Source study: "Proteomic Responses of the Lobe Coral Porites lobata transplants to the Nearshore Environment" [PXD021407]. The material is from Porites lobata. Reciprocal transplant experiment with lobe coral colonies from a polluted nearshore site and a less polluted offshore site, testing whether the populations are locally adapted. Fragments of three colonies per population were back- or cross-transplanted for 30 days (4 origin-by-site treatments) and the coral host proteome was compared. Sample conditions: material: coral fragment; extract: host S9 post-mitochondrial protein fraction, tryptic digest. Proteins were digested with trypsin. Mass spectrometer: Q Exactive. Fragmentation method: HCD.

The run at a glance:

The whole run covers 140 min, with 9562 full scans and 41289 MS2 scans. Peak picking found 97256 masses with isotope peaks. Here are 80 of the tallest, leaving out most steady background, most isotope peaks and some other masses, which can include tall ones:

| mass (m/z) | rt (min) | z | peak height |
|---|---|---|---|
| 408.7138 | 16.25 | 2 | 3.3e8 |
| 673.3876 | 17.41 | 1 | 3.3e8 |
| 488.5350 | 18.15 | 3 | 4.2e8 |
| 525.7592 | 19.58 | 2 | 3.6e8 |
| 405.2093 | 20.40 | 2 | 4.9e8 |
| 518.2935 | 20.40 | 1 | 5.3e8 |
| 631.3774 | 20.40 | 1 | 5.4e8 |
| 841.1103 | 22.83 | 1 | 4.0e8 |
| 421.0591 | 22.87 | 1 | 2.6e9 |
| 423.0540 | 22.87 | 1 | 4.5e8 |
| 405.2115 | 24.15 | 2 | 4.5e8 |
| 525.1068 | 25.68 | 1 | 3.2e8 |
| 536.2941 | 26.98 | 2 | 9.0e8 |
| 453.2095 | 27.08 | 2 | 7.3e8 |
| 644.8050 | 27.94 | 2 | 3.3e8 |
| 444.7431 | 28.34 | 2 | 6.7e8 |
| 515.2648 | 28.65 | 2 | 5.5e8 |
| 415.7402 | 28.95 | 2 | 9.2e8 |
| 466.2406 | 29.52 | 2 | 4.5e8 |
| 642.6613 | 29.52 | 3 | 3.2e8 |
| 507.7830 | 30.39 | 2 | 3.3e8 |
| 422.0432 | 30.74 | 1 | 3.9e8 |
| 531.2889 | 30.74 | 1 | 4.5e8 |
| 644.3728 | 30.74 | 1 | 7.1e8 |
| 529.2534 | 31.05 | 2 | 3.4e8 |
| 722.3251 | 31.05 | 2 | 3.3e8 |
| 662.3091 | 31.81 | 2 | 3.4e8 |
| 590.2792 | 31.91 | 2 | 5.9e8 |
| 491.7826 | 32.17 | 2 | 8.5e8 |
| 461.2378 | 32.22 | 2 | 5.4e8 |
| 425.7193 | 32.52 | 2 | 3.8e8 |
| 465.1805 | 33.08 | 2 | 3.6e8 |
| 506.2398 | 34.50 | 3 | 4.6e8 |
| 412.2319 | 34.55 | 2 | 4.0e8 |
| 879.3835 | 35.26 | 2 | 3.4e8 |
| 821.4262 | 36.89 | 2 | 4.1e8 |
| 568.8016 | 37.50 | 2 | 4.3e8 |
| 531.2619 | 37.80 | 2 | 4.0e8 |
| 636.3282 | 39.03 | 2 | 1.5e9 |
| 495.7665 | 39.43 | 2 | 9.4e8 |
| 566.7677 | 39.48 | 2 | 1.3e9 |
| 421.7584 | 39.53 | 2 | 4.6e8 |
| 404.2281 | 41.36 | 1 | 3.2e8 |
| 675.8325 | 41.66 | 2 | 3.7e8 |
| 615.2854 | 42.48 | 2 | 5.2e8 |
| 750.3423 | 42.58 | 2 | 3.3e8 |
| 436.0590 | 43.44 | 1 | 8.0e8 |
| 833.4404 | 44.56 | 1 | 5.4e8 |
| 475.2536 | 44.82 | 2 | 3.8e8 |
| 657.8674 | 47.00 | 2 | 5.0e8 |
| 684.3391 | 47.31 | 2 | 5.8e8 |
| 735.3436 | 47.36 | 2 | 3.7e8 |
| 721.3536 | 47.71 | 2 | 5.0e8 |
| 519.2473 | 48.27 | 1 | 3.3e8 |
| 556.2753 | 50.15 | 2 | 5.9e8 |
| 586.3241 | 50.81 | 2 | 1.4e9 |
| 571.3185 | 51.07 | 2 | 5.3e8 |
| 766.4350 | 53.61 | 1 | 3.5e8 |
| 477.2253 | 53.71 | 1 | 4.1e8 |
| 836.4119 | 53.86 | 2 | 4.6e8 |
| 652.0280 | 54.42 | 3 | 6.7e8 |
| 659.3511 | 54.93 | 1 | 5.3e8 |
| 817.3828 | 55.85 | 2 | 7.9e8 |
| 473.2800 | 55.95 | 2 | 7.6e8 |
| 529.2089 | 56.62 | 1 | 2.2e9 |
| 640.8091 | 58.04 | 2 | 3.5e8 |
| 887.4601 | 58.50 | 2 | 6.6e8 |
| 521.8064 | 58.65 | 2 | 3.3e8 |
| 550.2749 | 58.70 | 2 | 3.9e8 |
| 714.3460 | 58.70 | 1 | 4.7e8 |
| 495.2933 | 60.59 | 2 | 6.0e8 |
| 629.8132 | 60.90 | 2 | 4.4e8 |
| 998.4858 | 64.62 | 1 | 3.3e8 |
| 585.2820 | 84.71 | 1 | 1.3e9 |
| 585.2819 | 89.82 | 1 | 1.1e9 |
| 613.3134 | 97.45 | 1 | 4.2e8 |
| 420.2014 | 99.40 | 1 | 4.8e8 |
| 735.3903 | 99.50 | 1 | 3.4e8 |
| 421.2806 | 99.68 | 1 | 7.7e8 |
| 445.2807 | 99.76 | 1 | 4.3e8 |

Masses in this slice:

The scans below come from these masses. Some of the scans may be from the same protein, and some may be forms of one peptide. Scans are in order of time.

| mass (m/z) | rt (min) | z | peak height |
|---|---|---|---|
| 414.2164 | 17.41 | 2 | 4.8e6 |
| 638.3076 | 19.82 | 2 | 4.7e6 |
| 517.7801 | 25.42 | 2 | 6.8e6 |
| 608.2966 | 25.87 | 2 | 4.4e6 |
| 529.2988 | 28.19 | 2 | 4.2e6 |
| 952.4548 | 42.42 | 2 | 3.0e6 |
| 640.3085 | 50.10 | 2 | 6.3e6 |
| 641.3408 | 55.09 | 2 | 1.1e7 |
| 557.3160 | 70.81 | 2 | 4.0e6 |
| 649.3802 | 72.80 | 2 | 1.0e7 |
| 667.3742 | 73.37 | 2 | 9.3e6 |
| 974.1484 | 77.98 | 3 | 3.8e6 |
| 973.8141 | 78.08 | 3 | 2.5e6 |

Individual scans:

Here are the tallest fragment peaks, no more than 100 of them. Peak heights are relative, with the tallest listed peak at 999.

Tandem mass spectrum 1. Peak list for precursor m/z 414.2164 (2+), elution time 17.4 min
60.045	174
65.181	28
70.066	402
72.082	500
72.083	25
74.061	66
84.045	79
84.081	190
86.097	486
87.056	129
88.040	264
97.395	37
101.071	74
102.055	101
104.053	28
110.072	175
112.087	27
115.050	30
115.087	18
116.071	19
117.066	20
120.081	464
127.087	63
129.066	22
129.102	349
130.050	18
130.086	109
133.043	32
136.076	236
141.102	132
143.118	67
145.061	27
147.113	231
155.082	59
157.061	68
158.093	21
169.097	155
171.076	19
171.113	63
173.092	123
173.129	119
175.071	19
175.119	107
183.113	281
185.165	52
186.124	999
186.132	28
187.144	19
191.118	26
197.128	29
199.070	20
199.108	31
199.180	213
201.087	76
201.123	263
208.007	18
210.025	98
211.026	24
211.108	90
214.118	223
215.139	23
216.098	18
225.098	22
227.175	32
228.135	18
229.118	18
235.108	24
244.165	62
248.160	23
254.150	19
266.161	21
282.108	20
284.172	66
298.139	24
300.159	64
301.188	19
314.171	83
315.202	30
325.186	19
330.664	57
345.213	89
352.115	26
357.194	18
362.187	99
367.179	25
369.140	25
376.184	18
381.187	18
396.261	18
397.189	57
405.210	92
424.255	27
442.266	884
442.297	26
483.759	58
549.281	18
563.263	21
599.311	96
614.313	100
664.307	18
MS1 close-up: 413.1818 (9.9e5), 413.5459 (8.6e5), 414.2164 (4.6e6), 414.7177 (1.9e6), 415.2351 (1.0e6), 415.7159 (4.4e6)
Peak assignments: 147.11 [y1], 248.16 [y2], 345.21 [y3], 442.27 [y4], 614.31 [y6], 357.19 [y7²⁺], 214.12 [b2], 129.10 [y1-H2O], 130.09 [y1-NH3], 424.26 [y4-H2O], 369.14 [b4-NH3], 87.06 [a1], 186.12 [a2], 405.21 [parent-H2O²⁺], 70.07 [imm. P], 72.08 [imm. V], 74.06 [imm. T], 84.08 [imm. K-NH3], 88.04 [imm. D]
Plausible peptides:
* NVGDPPTK 0.85
* something else 0.15

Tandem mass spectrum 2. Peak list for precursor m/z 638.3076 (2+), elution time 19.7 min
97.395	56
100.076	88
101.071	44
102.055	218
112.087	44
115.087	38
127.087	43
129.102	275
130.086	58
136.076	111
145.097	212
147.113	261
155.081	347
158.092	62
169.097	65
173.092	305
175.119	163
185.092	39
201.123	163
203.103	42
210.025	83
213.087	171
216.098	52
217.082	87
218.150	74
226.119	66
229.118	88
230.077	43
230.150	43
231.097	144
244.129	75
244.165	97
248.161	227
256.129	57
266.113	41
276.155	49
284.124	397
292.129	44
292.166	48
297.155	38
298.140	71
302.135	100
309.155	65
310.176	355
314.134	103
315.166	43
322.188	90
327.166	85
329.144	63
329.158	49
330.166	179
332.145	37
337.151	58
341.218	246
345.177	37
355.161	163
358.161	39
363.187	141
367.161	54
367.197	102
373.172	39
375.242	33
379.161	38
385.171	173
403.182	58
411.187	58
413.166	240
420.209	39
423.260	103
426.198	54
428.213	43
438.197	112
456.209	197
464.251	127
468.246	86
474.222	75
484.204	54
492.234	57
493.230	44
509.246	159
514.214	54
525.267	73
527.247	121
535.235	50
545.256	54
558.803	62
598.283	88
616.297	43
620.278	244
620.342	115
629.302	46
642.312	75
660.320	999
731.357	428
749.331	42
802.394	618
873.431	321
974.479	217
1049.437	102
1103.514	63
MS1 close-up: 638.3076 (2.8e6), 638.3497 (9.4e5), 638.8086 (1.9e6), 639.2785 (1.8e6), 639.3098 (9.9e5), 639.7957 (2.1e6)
Peak assignments: 147.11 [y1], 248.16 [y2], 363.19 [y3], 492.23 [y4], 660.32 [y6], 731.36 [y7], 802.39 [y8], 873.43 [y9], 974.48 [y10], 1103.51 [y11], 173.09 [b2], 302.14 [b3], 403.18 [b4], 474.22 [b5], 545.26 [b6], 616.30 [b7], 129.10 [y1-H2O], 130.09 [y1-NH3], 230.15 [y2-H2O], 345.18 [y3-H2O], 642.31 [y6-H2O], 428.21 [y9-H2O²⁺], 155.08 [b2-H2O], 284.12 [b3-H2O], 385.17 [b4-H2O], 456.21 [b5-H2O], 527.25 [b6-H2O], 598.28 [b7-H2O], 145.10 [a2], 629.30 [parent-H2O²⁺], 169.10 [internal-AP], 203.10 [internal-TE-CO], 213.09 [internal-TE-H2O], 217.08 [internal-DT], 226.12 [internal-TAA-H2O], 231.10 [internal-TE], 244.13 [internal-TAA], 298.14 [internal-PAE], 314.13 [internal-TET-H2O], 315.17 [internal-TAAA], 332.15 [internal-TET], 373.17 [internal-ETAA], 413.17 [internal-PAED], 514.21 [internal-PAEDT], 102.06 [imm. E]
Plausible peptides:
* ATETAAAPAEDTK 0.99

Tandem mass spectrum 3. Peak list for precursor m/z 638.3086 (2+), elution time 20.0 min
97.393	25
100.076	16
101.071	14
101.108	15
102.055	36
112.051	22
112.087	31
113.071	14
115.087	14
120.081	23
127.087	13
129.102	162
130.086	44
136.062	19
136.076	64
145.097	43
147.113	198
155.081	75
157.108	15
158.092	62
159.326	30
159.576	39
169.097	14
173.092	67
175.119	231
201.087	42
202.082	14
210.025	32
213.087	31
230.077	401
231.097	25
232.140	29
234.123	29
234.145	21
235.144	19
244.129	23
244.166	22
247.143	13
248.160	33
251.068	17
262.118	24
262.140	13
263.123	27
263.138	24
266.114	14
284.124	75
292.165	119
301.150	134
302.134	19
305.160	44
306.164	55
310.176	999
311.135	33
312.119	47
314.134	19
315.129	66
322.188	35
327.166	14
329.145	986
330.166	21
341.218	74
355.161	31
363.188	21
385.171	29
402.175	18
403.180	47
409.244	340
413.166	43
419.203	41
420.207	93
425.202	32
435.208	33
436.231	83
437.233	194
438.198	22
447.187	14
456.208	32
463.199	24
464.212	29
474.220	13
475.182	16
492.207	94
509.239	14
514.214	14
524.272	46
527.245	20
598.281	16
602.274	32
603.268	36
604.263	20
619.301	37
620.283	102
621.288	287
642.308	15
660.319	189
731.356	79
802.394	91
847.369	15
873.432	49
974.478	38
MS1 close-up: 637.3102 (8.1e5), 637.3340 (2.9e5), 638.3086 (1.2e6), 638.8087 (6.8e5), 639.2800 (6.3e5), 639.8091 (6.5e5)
Same precursor as scan 2 and at about the same time. The peaks in common include scan 2's y1, y2, y3, y6, y7, y8, y9 and y10.
Peak assignments: 147.11 [y1], 248.16 [y2], 363.19 [y3], 660.32 [y6], 731.36 [y7], 802.39 [y8], 873.43 [y9], 974.48 [y10], 173.09 [b2], 302.13 [b3], 403.18 [b4], 474.22 [b5], 129.10 [y1-H2O], 130.09 [y1-NH3], 642.31 [y6-H2O], 155.08 [b2-H2O], 284.12 [b3-H2O], 385.17 [b4-H2O], 456.21 [b5-H2O], 527.25 [b6-H2O], 598.28 [b7-H2O], 145.10 [a2], 101.11 [imm. K], 102.06 [imm. E]
Plausible peptides:
* ATETAAAPAEDTK 0.99

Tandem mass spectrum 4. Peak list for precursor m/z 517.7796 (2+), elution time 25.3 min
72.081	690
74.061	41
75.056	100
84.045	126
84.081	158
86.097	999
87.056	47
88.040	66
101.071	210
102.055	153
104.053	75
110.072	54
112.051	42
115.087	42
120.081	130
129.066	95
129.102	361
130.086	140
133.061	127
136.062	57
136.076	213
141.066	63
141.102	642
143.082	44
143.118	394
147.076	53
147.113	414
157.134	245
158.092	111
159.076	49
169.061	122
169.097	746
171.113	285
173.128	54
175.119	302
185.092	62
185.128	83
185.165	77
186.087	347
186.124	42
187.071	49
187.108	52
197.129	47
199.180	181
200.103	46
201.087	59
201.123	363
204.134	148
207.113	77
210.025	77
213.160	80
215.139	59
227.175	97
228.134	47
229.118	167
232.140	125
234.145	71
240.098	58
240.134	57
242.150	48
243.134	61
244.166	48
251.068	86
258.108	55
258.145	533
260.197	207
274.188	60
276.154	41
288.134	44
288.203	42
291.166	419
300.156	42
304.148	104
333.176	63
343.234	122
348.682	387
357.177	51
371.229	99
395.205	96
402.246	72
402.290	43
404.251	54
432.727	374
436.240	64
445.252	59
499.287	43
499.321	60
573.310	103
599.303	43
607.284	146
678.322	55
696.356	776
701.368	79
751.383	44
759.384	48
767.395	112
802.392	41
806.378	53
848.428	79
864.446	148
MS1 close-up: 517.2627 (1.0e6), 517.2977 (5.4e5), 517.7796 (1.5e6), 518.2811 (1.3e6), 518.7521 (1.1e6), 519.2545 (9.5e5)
Peak assignments: 147.11 [y1], 234.15 [y2], 436.24 [y4], 599.30 [y5], 300.16 [y5²⁺], 696.36 [y6], 348.68 [y6²⁺], 767.40 [y7], 864.45 [y8], 432.73 [y8²⁺], 171.11 [b2], 129.10 [y1-H2O], 130.09 [y1-NH3], 143.12 [a2], 240.13 [internal-APA], 72.08 [imm. V], 74.06 [imm. T], 84.08 [imm. K-NH3], 136.08 [imm. Y]
Plausible peptides:
* VAPAPYTTSK 0.99

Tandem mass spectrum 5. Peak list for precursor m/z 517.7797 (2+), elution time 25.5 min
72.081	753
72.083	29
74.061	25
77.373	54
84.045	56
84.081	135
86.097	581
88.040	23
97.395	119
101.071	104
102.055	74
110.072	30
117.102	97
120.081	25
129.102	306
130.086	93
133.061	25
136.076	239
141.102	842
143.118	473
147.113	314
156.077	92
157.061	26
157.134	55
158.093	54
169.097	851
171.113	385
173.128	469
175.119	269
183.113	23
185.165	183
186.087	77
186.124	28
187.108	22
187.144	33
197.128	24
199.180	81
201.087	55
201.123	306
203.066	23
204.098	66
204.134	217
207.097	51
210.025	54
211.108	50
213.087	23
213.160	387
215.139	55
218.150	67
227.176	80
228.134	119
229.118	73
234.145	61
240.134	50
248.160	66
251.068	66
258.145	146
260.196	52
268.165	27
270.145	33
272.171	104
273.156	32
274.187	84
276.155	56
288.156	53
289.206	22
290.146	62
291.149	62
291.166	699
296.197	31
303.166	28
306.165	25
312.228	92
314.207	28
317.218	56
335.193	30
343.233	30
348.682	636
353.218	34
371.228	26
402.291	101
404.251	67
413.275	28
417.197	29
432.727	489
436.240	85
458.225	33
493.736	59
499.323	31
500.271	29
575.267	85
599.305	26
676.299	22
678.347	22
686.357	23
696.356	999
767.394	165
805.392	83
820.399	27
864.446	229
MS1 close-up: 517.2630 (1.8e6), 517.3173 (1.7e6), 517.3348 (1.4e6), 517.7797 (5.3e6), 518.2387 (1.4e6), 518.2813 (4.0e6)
Same precursor as scan 4 and at about the same time. Shared peaks include scan 4's y2, y4, y5, y6, y6²⁺, y7, y8 and y8²⁺.
Peak assignments: 147.11 [y1], 234.15 [y2], 335.19 [y3], 436.24 [y4], 599.31 [y5], 696.36 [y6], 348.68 [y6²⁺], 767.39 [y7], 864.45 [y8], 432.73 [y8²⁺], 171.11 [b2], 268.17 [b3], 129.10 [y1-H2O], 130.09 [y1-NH3], 291.15 [y5-H2O²⁺], 678.35 [y6-H2O], 143.12 [a2], 240.13 [internal-APA], 72.08 [imm. V], 74.06 [imm. T], 84.08 [imm. K-NH3], 136.08 [imm. Y]
Plausible peptides:
* VAPAPYTTSK 0.99

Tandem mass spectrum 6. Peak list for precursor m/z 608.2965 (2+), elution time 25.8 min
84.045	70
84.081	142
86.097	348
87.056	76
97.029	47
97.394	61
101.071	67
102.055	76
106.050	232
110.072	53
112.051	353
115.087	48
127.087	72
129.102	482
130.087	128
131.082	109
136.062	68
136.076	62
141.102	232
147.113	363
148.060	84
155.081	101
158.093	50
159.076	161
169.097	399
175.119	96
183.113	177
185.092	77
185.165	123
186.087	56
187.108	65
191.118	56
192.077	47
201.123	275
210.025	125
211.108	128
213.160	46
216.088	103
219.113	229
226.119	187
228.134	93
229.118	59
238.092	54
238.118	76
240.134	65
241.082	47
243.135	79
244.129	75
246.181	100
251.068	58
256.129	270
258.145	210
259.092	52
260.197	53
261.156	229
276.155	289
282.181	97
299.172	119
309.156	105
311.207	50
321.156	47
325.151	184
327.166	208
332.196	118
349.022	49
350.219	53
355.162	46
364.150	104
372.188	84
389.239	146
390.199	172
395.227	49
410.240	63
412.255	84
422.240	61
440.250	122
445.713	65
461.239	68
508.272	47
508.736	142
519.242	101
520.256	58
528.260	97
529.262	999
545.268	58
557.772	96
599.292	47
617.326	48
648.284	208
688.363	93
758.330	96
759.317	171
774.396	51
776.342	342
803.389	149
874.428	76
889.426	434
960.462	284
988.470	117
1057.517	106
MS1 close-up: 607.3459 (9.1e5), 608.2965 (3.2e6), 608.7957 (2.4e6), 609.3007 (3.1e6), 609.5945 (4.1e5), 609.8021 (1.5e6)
Peak assignments: 147.11 [y1], 261.16 [y2], 390.20 [y3], 519.24 [y4], 648.28 [y5], 776.34 [y6], 889.43 [y7], 960.46 [y8], 1057.52 [y9], 529.26 [y9²⁺], 557.77 [y10²⁺], 159.08 [b2], 256.13 [b3], 327.17 [b4], 440.25 [b5], 129.10 [y1-H2O], 130.09 [y1-NH3], 244.13 [y2-NH3], 372.19 [y3-H2O], 758.33 [y6-H2O], 759.32 [y6-NH3], 520.26 [y9-H2O²⁺], 238.12 [b3-H2O], 309.16 [b4-H2O], 422.24 [b5-H2O], 131.08 [a2], 228.13 [a3], 299.17 [a4], 412.26 [a5], 599.29 [parent-H2O²⁺], 127.09 [internal-GP-CO], 141.10 [internal-PA-CO], 155.08 [internal-GP], 169.10 [internal-PA], 226.12 [internal-GPA], 241.08 [internal-EE-H2O], 259.09 [internal-EE], 282.18 [internal-PAL], 410.24 [internal-PALQ], 84.05 [imm. E-H2O], 84.08 [imm. K-NH3], 86.10 [imm. L/I], 87.06 [imm. N], 101.07 [imm. Q], 102.06 [imm. E]
Plausible peptides:
* TGPALQEEENK 0.99

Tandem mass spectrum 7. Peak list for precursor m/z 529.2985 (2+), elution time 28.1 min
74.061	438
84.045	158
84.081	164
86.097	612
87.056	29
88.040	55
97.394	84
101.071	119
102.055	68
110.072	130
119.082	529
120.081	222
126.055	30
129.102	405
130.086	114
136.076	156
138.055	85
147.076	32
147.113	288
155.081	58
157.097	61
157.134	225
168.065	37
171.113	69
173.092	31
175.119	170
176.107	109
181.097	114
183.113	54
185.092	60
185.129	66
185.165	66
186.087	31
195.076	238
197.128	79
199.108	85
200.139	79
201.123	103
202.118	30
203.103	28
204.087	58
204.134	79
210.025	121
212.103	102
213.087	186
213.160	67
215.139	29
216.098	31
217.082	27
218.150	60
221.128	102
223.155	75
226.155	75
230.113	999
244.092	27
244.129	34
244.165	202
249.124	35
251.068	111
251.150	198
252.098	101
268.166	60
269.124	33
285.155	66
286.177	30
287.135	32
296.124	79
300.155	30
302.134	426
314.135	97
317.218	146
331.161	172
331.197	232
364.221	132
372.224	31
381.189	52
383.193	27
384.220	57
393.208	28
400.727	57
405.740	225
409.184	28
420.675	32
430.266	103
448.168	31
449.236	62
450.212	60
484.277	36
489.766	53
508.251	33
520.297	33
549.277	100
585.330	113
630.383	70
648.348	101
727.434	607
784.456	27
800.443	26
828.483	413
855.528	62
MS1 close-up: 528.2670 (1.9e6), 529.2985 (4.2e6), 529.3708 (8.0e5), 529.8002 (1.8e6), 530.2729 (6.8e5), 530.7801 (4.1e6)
Peak assignments: 147.11 [y1], 244.17 [y2], 331.20 [y3], 430.27 [y4], 630.38 [y6], 727.43 [y7], 364.22 [y7²⁺], 828.48 [y8], 230.11 [b2], 331.16 [b3], 129.10 [y1-H2O], 130.09 [y1-NH3], 226.16 [y2-H2O], 405.74 [y8-H2O²⁺], 212.10 [b2-H2O], 213.09 [b2-NH3], 314.14 [b3-NH3], 74.06 [a1], 202.12 [a2], 520.30 [parent-H2O²⁺], 268.17 [internal-VVS-H2O], 286.18 [internal-VVS], 300.16 [internal-TPT], 484.28 [internal-PTVVS], 84.05 [imm. Q-NH3], 84.08 [imm. K-NH3], 101.07 [imm. Q]
Plausible peptides:
* TQTPTVVSPK 0.99

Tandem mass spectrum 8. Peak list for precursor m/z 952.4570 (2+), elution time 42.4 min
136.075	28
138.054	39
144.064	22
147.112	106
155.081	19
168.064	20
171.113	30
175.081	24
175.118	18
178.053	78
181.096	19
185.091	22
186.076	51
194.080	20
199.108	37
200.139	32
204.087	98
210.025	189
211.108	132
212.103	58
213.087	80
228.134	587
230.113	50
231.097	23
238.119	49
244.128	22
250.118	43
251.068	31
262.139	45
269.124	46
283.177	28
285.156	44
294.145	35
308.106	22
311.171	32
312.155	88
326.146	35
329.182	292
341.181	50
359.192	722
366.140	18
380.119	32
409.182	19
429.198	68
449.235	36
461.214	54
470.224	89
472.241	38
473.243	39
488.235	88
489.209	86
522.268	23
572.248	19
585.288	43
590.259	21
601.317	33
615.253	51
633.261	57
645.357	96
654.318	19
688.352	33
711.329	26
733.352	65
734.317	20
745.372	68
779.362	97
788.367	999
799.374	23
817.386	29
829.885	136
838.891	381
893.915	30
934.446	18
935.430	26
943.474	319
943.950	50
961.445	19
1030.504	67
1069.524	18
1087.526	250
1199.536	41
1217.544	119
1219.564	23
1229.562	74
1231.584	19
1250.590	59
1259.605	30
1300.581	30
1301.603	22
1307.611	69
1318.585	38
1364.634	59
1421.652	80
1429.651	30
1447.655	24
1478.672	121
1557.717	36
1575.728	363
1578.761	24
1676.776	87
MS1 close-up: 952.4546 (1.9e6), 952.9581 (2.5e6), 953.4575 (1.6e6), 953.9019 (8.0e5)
Peak assignments: 147.11 [y1], 262.14 [y2], 359.19 [y3], 488.24 [y4], 601.32 [y5], 688.35 [y6], 745.37 [y7], 943.47 [y9], 1030.50 [y10], 1087.53 [y11], 1250.59 [y12], 1307.61 [y13], 1364.63 [y14], 1421.65 [y15], 711.33 [y15²⁺], 1478.67 [y16], 1575.73 [y17], 788.37 [y17²⁺], 1676.78 [y18], 838.89 [y18²⁺], 228.13 [b2], 329.18 [b3], 654.32 [b8], 817.39 [b9], 961.45 [b11], 244.13 [y2-H2O], 341.18 [y3-H2O], 470.22 [y4-H2O], 1069.52 [y11-H2O], 1557.72 [y17-H2O], 779.36 [y17-H2O²⁺], 829.89 [y18-H2O²⁺], 893.92 [y19-H2O²⁺], 211.11 [b2-NH3], 311.17 [b3-H2O], 312.16 [b3-NH3], 522.27 [b6-H2O], 799.37 [b9-H2O], 1199.54 [b14-NH3], 200.14 [a2], 943.95 [parent-NH3²⁺], 155.08 [internal-PG], 171.11 [internal-TP-CO], 181.10 [internal-TP-H2O], 185.09 [internal-SP], 199.11 [internal-TP], 212.10 [internal-PGG], 213.09 [internal-PD], 230.11 [internal-QT], 269.12 [internal-PGGG], 326.15 [internal-PGGGG], 489.21 [internal-PGGGGY], 585.29 [internal-PTGSLE], 136.08 [imm. Y]
Plausible peptides:
* VQTPGGGGYGSPTGSLEPDK 0.99

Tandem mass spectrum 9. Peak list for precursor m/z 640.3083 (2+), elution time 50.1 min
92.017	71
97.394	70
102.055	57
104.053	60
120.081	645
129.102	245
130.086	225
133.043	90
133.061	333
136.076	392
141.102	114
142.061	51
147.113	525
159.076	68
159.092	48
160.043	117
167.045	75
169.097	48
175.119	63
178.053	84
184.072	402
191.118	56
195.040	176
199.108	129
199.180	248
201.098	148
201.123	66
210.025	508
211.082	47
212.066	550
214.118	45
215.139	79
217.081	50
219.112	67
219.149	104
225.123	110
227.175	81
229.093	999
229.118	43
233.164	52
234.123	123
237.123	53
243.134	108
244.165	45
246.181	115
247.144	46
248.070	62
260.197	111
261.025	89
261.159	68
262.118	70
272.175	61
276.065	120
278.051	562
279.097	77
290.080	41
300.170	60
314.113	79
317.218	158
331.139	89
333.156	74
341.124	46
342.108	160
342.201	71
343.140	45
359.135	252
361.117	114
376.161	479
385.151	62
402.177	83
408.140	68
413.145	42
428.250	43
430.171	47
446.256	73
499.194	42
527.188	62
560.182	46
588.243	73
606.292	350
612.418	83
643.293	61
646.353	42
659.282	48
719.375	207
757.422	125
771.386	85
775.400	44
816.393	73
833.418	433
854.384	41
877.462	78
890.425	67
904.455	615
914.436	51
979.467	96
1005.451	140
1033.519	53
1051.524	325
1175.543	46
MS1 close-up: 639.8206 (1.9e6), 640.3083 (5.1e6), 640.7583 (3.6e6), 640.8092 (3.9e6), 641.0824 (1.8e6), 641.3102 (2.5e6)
Peak assignments: 147.11 [y1], 246.18 [y2], 317.22 [y3], 446.26 [y4], 606.29 [y5], 719.38 [y6], 833.42 [y7], 904.46 [y8], 1051.52 [y9], 229.09 [b2], 376.16 [b3], 129.10 [y1-H2O], 130.09 [y1-NH3], 428.25 [y4-H2O], 816.39 [y7-NH3], 1033.52 [y9-H2O], 211.08 [b2-H2O], 212.07 [b2-NH3], 359.14 [b3-NH3], 430.17 [b4-NH3], 201.10 [a2], 191.12 [internal-FA-CO], 219.11 [internal-FA], 234.12 [internal-NF-CO], 262.12 [internal-NF], 290.08 [internal-C(+57.02)E], 333.16 [internal-NFA], 361.12 [internal-C(+57.02)EA], 102.06 [imm. E], 120.08 [imm. F], 133.04 [imm. C(cam)]
Plausible peptides:
* NNFANLC(+57.02)EAVK 0.99

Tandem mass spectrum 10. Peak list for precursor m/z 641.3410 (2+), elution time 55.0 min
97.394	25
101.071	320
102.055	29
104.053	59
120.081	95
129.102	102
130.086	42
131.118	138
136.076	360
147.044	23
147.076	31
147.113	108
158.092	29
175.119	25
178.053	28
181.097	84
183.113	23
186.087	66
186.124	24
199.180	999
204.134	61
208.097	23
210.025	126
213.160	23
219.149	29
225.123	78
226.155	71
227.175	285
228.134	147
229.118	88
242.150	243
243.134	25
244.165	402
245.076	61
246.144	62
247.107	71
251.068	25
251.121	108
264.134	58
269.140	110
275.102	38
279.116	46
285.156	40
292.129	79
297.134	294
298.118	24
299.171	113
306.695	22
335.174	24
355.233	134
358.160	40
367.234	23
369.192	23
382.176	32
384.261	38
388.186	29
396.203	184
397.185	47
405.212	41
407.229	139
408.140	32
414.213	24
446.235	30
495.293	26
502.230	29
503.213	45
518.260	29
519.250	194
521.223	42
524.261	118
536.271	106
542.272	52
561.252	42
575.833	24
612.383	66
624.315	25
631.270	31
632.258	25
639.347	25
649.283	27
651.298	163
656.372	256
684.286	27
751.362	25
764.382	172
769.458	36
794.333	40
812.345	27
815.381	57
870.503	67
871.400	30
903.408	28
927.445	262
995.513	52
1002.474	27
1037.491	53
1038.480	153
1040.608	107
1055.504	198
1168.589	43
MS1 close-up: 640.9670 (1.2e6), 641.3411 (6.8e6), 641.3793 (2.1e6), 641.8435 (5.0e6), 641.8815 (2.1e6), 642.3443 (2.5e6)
Peak assignments: 147.11 [y1], 244.17 [y2], 407.23 [y3], 536.27 [y4], 651.30 [y5], 764.38 [y6], 927.45 [y7], 1055.50 [y8], 1168.59 [y9], 227.18 [b2], 355.23 [b3], 129.10 [y1-H2O], 130.09 [y1-NH3], 226.16 [y2-H2O], 518.26 [y4-H2O], 1037.49 [y8-H2O], 1038.48 [y8-NH3], 199.18 [a2], 229.12 [internal-LD], 242.15 [internal-IQ], 245.08 [internal-DE], 264.13 [internal-QY-CO], 292.13 [internal-QY], 358.16 [internal-LDE], 405.21 [internal-IQY], 408.14 [internal-DEY], 521.22 [internal-YLDE], 101.07 [imm. Q], 102.06 [imm. E], 136.08 [imm. Y]
Plausible peptides:
* IIQYLDEYPK 0.99

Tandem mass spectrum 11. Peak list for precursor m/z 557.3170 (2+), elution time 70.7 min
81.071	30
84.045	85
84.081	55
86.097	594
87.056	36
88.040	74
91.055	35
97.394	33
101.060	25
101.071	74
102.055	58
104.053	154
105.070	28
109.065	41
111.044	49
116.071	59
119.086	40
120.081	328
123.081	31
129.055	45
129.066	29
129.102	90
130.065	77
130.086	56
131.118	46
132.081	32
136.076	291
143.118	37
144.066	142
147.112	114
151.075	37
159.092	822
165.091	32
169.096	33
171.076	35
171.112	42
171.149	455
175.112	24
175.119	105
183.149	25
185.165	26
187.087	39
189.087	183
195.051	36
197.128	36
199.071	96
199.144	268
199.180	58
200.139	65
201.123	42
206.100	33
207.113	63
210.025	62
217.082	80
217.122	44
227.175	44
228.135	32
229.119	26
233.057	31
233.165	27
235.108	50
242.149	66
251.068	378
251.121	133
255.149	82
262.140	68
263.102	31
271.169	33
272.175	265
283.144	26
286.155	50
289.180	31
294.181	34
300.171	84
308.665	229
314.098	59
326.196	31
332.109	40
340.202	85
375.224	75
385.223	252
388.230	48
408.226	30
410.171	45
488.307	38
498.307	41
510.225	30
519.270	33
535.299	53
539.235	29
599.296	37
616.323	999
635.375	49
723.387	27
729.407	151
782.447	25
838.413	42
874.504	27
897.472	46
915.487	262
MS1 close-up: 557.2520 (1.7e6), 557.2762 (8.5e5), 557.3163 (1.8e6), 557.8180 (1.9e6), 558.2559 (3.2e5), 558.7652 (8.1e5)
Peak assignments: 175.12 [y1], 519.27 [y4], 616.32 [y5], 308.67 [y5²⁺], 729.41 [y6], 915.49 [y7], 199.14 [b2], 385.22 [b3], 498.31 [b4], 599.30 [y5-NH3], 171.15 [a2], 169.10 [internal-PA], 272.18 [internal-WL-CO], 286.16 [internal-VW], 300.17 [internal-WL], 86.10 [imm. L/I], 159.09 [imm. W]
Plausible peptides:
* VVWLPALC(+57.02)R 0.98

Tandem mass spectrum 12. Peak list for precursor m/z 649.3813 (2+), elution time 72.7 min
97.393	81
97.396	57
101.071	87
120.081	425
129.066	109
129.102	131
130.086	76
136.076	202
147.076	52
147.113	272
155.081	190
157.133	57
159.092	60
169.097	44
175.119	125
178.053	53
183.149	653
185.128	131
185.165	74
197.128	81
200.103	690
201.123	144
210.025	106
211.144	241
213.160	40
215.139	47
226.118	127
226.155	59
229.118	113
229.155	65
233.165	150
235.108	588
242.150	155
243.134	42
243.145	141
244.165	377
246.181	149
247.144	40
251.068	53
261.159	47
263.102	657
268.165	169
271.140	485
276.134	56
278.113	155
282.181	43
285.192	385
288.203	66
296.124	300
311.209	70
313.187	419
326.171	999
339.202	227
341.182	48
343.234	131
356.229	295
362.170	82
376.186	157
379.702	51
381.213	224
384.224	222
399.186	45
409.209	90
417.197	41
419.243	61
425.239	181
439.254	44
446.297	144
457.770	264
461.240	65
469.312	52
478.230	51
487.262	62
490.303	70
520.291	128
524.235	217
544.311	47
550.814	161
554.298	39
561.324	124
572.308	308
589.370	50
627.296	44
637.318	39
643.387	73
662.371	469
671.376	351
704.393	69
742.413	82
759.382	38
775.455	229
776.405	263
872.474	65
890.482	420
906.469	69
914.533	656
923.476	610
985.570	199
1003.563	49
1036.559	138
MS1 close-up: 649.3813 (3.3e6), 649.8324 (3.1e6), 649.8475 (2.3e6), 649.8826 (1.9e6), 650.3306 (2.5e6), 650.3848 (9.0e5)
Peak assignments: 147.11 [y1], 244.17 [y2], 343.23 [y3], 490.30 [y4], 589.37 [y5], 704.39 [y6], 914.53 [y8], 457.77 [y8²⁺], 985.57 [y9], 129.07 [b2], 200.10 [b3], 313.19 [b4], 384.22 [b5], 129.10 [y1-H2O], 130.09 [y1-NH3], 226.16 [y2-H2O], 101.07 [a2], 285.19 [a4], 356.23 [a5], 242.15 [internal-GAL], 282.18 [internal-LAP], 326.17 [internal-PID], 362.17 [internal-DVF], 425.24 [internal-PIDV], 461.24 [internal-DVFV], 572.31 [internal-PIDVF], 671.38 [internal-PIDVFV], 120.08 [imm. F]
Plausible peptides:
* AGALAPIDVFVPK 0.99
Likely interfering peptide: DFIFQQTMLR, charge 2, m/z 649.83; its peaks: 175.12 [y1], 263.10 [b2], 288.20 [y2], 376.19 [b3], 419.24 [y3], 520.29 [y4], 776.41 [y6], 923.48 [y7], 1036.56 [y8]

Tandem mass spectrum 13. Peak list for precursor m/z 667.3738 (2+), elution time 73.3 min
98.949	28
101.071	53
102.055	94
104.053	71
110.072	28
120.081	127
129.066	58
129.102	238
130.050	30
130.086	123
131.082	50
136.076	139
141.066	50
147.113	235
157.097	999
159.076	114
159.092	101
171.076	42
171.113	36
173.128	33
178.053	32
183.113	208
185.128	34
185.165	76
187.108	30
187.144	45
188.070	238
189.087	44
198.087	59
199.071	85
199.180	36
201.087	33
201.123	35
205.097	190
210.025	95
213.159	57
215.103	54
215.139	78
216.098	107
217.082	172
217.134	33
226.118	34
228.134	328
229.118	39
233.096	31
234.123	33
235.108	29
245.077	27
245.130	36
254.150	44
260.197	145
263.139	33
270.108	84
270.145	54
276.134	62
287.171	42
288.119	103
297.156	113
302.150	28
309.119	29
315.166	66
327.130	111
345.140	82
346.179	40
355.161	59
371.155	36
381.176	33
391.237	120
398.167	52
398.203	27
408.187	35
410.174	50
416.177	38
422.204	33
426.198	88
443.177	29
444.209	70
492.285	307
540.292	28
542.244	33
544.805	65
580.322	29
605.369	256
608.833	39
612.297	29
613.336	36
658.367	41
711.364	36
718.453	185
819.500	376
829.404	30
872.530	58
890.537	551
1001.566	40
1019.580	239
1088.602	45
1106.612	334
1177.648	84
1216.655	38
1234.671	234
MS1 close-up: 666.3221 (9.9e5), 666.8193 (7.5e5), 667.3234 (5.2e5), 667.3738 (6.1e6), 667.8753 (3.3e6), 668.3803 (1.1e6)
Peak assignments: 147.11 [y1], 260.20 [y2], 391.24 [y3], 492.29 [y4], 605.37 [y5], 718.45 [y6], 819.50 [y7], 890.54 [y8], 1019.58 [y9], 1106.61 [y10], 1177.65 [y11], 1234.67 [y12], 157.10 [b2], 228.13 [b3], 315.17 [b4], 444.21 [b5], 130.09 [y1-NH3], 872.53 [y8-H2O], 1001.57 [y9-H2O], 1088.60 [y10-H2O], 544.81 [y10-H2O²⁺], 580.32 [y11-H2O²⁺], 1216.66 [y12-H2O], 608.83 [y12-H2O²⁺], 297.16 [b4-H2O], 426.20 [b5-H2O], 711.36 [b8-H2O], 129.10 [a2], 287.17 [a4], 658.37 [parent-H2O²⁺], 101.07 [internal-GA-CO], 129.07 [internal-GA], 131.08 [internal-AS-CO], 141.07 [internal-AS-H2O], 159.08 [internal-AS], 187.14 [internal-TL-CO], 189.09 [internal-SE-CO], 198.09 [internal-GAS-H2O], 199.07 [internal-SE-H2O], 201.09 [internal-EA], 215.14 [internal-TL], 216.10 [internal-GAS], 217.08 [internal-SE], 233.10 [internal-TM], 245.13 [internal-ML], 270.11 [internal-ASE-H2O], 288.12 [internal-ASE], 345.14 [internal-GASE], 346.18 [internal-LTM], 102.06 [imm. E], 104.05 [imm. M]
Plausible peptides:
* VGASEATLLTMLK 0.99

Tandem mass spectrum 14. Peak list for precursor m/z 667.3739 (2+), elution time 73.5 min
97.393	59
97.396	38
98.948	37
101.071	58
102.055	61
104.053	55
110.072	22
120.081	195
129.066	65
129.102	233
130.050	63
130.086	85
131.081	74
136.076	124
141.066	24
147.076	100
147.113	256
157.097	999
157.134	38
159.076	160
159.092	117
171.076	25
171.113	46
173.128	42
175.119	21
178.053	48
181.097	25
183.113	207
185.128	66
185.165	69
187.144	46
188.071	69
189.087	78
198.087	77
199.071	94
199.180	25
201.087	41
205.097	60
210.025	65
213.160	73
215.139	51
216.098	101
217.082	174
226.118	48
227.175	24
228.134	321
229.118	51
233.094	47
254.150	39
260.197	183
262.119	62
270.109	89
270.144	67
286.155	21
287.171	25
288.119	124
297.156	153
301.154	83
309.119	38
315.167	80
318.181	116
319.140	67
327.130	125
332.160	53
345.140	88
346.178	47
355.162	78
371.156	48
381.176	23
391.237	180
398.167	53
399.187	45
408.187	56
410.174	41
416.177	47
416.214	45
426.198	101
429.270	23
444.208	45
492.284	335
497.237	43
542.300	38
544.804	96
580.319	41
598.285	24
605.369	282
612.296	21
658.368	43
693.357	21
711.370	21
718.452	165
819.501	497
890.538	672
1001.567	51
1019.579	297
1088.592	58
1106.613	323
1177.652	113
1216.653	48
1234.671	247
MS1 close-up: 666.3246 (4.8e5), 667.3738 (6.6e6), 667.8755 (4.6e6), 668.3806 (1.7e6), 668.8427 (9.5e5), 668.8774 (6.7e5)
The same precursor as scan 13 and at about the same time. Recurring here: that scan's y5, y6, y7, y8, y9, y10, y11 and y12.
Peak assignments: 147.11 [y1], 260.20 [y2], 391.24 [y3], 492.28 [y4], 605.37 [y5], 718.45 [y6], 819.50 [y7], 890.54 [y8], 1019.58 [y9], 1106.61 [y10], 1177.65 [y11], 1234.67 [y12], 157.10 [b2], 228.13 [b3], 315.17 [b4], 444.21 [b5], 130.09 [y1-NH3], 1001.57 [y9-H2O], 1088.59 [y10-H2O], 544.80 [y10-H2O²⁺], 580.32 [y11-H2O²⁺], 1216.65 [y12-H2O], 297.16 [b4-H2O], 426.20 [b5-H2O], 497.24 [b6-H2O], 598.29 [b7-H2O], 711.37 [b8-H2O], 129.10 [a2], 287.17 [a4], 416.21 [a5], 658.37 [parent-H2O²⁺], 101.07 [internal-GA-CO], 129.07 [internal-GA], 131.08 [internal-AS-CO], 141.07 [internal-AS-H2O], 159.08 [internal-AS], 187.14 [internal-TL-CO], 189.09 [internal-SE-CO], 198.09 [internal-GAS-H2O], 199.07 [internal-SE-H2O], 199.18 [internal-LL-CO], 201.09 [internal-EA], 215.14 [internal-TL], 216.10 [internal-GAS], 217.08 [internal-SE], 227.18 [internal-LL], 233.09 [internal-TM], 270.11 [internal-ASE-H2O], 288.12 [internal-ASE], 345.14 [internal-GASE], 346.18 [internal-LTM], 429.27 [internal-TLLT], 102.06 [imm. E], 104.05 [imm. M]
Plausible peptides:
* VGASEATLLTMLK 0.99

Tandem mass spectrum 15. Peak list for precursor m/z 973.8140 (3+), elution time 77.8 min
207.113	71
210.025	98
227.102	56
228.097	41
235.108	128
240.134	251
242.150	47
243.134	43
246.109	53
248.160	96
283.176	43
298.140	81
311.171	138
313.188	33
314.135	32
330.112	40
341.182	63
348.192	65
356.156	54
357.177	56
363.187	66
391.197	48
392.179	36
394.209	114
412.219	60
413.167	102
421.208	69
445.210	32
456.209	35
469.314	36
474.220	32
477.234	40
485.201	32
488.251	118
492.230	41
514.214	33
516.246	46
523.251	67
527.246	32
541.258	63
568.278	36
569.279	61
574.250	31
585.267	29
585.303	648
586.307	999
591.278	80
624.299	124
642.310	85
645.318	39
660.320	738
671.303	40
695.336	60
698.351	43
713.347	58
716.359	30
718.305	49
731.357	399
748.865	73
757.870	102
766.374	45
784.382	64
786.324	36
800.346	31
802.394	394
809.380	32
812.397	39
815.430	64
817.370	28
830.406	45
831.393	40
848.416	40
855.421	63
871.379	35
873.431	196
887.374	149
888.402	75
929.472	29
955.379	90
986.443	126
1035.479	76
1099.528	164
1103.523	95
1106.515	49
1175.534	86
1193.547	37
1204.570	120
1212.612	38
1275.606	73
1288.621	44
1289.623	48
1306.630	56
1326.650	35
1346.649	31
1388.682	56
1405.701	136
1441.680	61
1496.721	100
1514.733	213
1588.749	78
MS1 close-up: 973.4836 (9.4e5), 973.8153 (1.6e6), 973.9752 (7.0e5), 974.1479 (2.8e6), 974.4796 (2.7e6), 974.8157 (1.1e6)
Relative to scan 3, the neutral mass is about 1643.82 Da heavier. Shared peaks include that scan's y2, y3, y6, y7, y8 and y9.
Peak assignments: 248.16 [y2], 363.19 [y3], 492.23 [y4], 660.32 [y6], 731.36 [y7], 802.39 [y8], 873.43 [y9], 1103.52 [y11], 1204.57 [y12], 1275.61 [y13], 1346.65 [y14], 1514.73 [y16], 757.87 [y16²⁺], 235.11 [b2], 348.19 [b3], 477.23 [b4], 591.28 [b5], 817.37 [b7], 888.40 [b8], 1035.48 [b9], 1106.52 [b10], 1193.55 [b11], 1306.63 [b12], 1405.70 [b13], 474.22 [y4-H2O], 642.31 [y6-H2O], 713.35 [y7-H2O], 357.18 [y7-H2O²⁺], 784.38 [y8-H2O], 855.42 [y9-H2O], 1496.72 [y16-H2O], 748.87 [y16-H2O²⁺], 574.25 [b5-NH3], 671.30 [b6-NH3], 800.35 [b7-NH3], 871.38 [b8-NH3], 1175.53 [b11-H2O], 1288.62 [b12-H2O], 1388.68 [b13-NH3], 207.11 [a2], 227.10 [internal-PE], 240.13 [internal-PAA], 243.13 [internal-LE], 298.14 [internal-PEA], 311.17 [internal-PAAA], 412.22 [internal-PAAAT], 413.17 [internal-PAED], 445.21 [internal-PEAF], 514.21 [internal-PAEDT], 516.25 [internal-PEAFA], 541.26 [internal-PAAATE], 1289.62 [b12-H2O+i]
Plausible peptides:
* AYLENPEAFASLVPAAATETAAAPAEDTK 0.99

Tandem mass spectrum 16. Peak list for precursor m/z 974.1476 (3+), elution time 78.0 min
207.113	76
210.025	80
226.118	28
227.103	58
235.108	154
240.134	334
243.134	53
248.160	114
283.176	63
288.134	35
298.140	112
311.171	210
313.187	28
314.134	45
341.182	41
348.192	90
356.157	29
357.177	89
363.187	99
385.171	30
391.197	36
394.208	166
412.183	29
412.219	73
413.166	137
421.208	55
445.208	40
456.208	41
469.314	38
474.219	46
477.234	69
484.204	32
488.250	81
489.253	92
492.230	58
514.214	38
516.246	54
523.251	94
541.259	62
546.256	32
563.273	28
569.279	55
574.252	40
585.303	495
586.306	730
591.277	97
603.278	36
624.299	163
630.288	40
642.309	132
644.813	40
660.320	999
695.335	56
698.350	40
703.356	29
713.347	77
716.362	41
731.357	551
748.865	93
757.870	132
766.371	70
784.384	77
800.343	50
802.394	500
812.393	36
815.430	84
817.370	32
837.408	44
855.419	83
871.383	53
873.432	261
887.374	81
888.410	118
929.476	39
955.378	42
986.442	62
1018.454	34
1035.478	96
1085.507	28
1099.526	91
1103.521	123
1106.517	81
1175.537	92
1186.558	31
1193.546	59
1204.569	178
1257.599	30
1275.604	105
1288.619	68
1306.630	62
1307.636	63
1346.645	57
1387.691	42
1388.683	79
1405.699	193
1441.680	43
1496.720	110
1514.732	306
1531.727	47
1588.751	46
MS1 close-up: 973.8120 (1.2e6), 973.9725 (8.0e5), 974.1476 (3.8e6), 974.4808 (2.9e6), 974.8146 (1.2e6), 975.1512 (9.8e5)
Peak assignments: 248.16 [y2], 363.19 [y3], 492.23 [y4], 563.27 [y5], 660.32 [y6], 731.36 [y7], 802.39 [y8], 873.43 [y9], 1103.52 [y11], 1204.57 [y12], 1275.60 [y13], 1346.65 [y14], 1514.73 [y16], 757.87 [y16²⁺], 235.11 [b2], 348.19 [b3], 477.23 [b4], 591.28 [b5], 817.37 [b7], 888.41 [b8], 1035.48 [b9], 1106.52 [b10], 1193.55 [b11], 1306.63 [b12], 1405.70 [b13], 474.22 [y4-H2O], 642.31 [y6-H2O], 713.35 [y7-H2O], 357.18 [y7-H2O²⁺], 784.38 [y8-H2O], 855.42 [y9-H2O], 1085.51 [y11-H2O], 1186.56 [y12-H2O], 1257.60 [y13-H2O], 1496.72 [y16-H2O], 748.87 [y16-H2O²⁺], 574.25 [b5-NH3], 800.34 [b7-NH3], 871.38 [b8-NH3], 1018.45 [b9-NH3], 1175.54 [b11-H2O], 1288.62 [b12-H2O], 1387.69 [b13-H2O], 1388.68 [b13-NH3], 207.11 [a2], 227.10 [internal-PE], 240.13 [internal-PAA], 243.13 [internal-LE], 298.14 [internal-PEA], 311.17 [internal-PAAA], 412.18 [internal-NPEA], 412.22 [internal-PAAAT], 413.17 [internal-PAED], 445.21 [internal-PEAF], 514.21 [internal-PAEDT], 516.25 [internal-PEAFA], 541.26 [internal-PAAATE], 603.28 [internal-PEAFAS], 1307.64 [b12+i]
Plausible peptides:
* AYLENPEAFASLVPAAATETAAAPAEDTK at M+1 0.99

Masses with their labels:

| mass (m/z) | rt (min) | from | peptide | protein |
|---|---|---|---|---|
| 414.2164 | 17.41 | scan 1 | NVGDPPTK | 5-oxoprolinase (A0ABN8PBY8) |
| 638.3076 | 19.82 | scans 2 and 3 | ATETAAAPAEDTK | Large ribosomal subunit protein uL10 (A0ABN8NVA5) |
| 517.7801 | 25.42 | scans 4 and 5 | VAPAPYTTSK | 60S ribosomal protein L7a (A0ABN8N5Z0) |
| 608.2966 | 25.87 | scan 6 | TGPALQEEENK | Apoptosis inhibitor 5 (A0ABN8R4G5) |
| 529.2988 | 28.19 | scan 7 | TQTPTVVSPK | Apoptosis inhibitor 5 (A0ABN8R4G5) |
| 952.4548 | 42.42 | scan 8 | VQTPGGGGYGSPTGSLEPDK | 5-oxoprolinase (A0ABN8PBY8) |
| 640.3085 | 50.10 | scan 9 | NNFANLC(+57.02)EAVK | 60S ribosomal protein L7a (A0ABN8N5Z0) |
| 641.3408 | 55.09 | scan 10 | IIQYLDEYPK | Large ribosomal subunit protein uL10 (A0ABN8NVA5) |
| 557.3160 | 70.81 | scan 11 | VVWLPALC(+57.02)R | 60S ribosomal protein L7a (A0ABN8N5Z0) |
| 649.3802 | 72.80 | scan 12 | AGALAPIDVFVPK | Large ribosomal subunit protein uL10 (A0ABN8NVA5) |
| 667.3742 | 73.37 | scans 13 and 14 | VGASEATLLTMLK | Large ribosomal subunit protein uL10 (A0ABN8NVA5) |
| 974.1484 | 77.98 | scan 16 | AYLENPEAFASLVPAAATETAAAPAEDTK at M+1 | Large ribosomal subunit protein uL10 (A0ABN8NVA5) |
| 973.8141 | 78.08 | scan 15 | AYLENPEAFASLVPAAATETAAAPAEDTK | Large ribosomal subunit protein uL10 (A0ABN8NVA5) |

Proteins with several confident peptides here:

- Scans 1 and 8: 2 peptides of 5-oxoprolinase (PLOB_00040927, A0ABN8PBY8). These scans cover residues 1259-1286 of its 1311 residues.
- Scans 2, 3, 10, 12, 13, 14, 15 and 16: 5 peptides of Large ribosomal subunit protein uL10 (PLOB_00030034, A0ABN8NVA5). These scans cover residues 30-39, 126-138, 180-192 and 280-308 of its 330 residues.
- Scans 4, 5, 9 and 11: 3 peptides of 60S ribosomal protein L7a (PLOB_00047911, A0ABN8N5Z0). These scans cover residues 11-20, 166-174 and 212-222 of its 262 residues.
- Scans 6 and 7: 2 peptides of Apoptosis inhibitor 5 (PLOB_00014711, A0ABN8R4G5). These scans cover residues 400-410 and 450-459 of its 545 residues.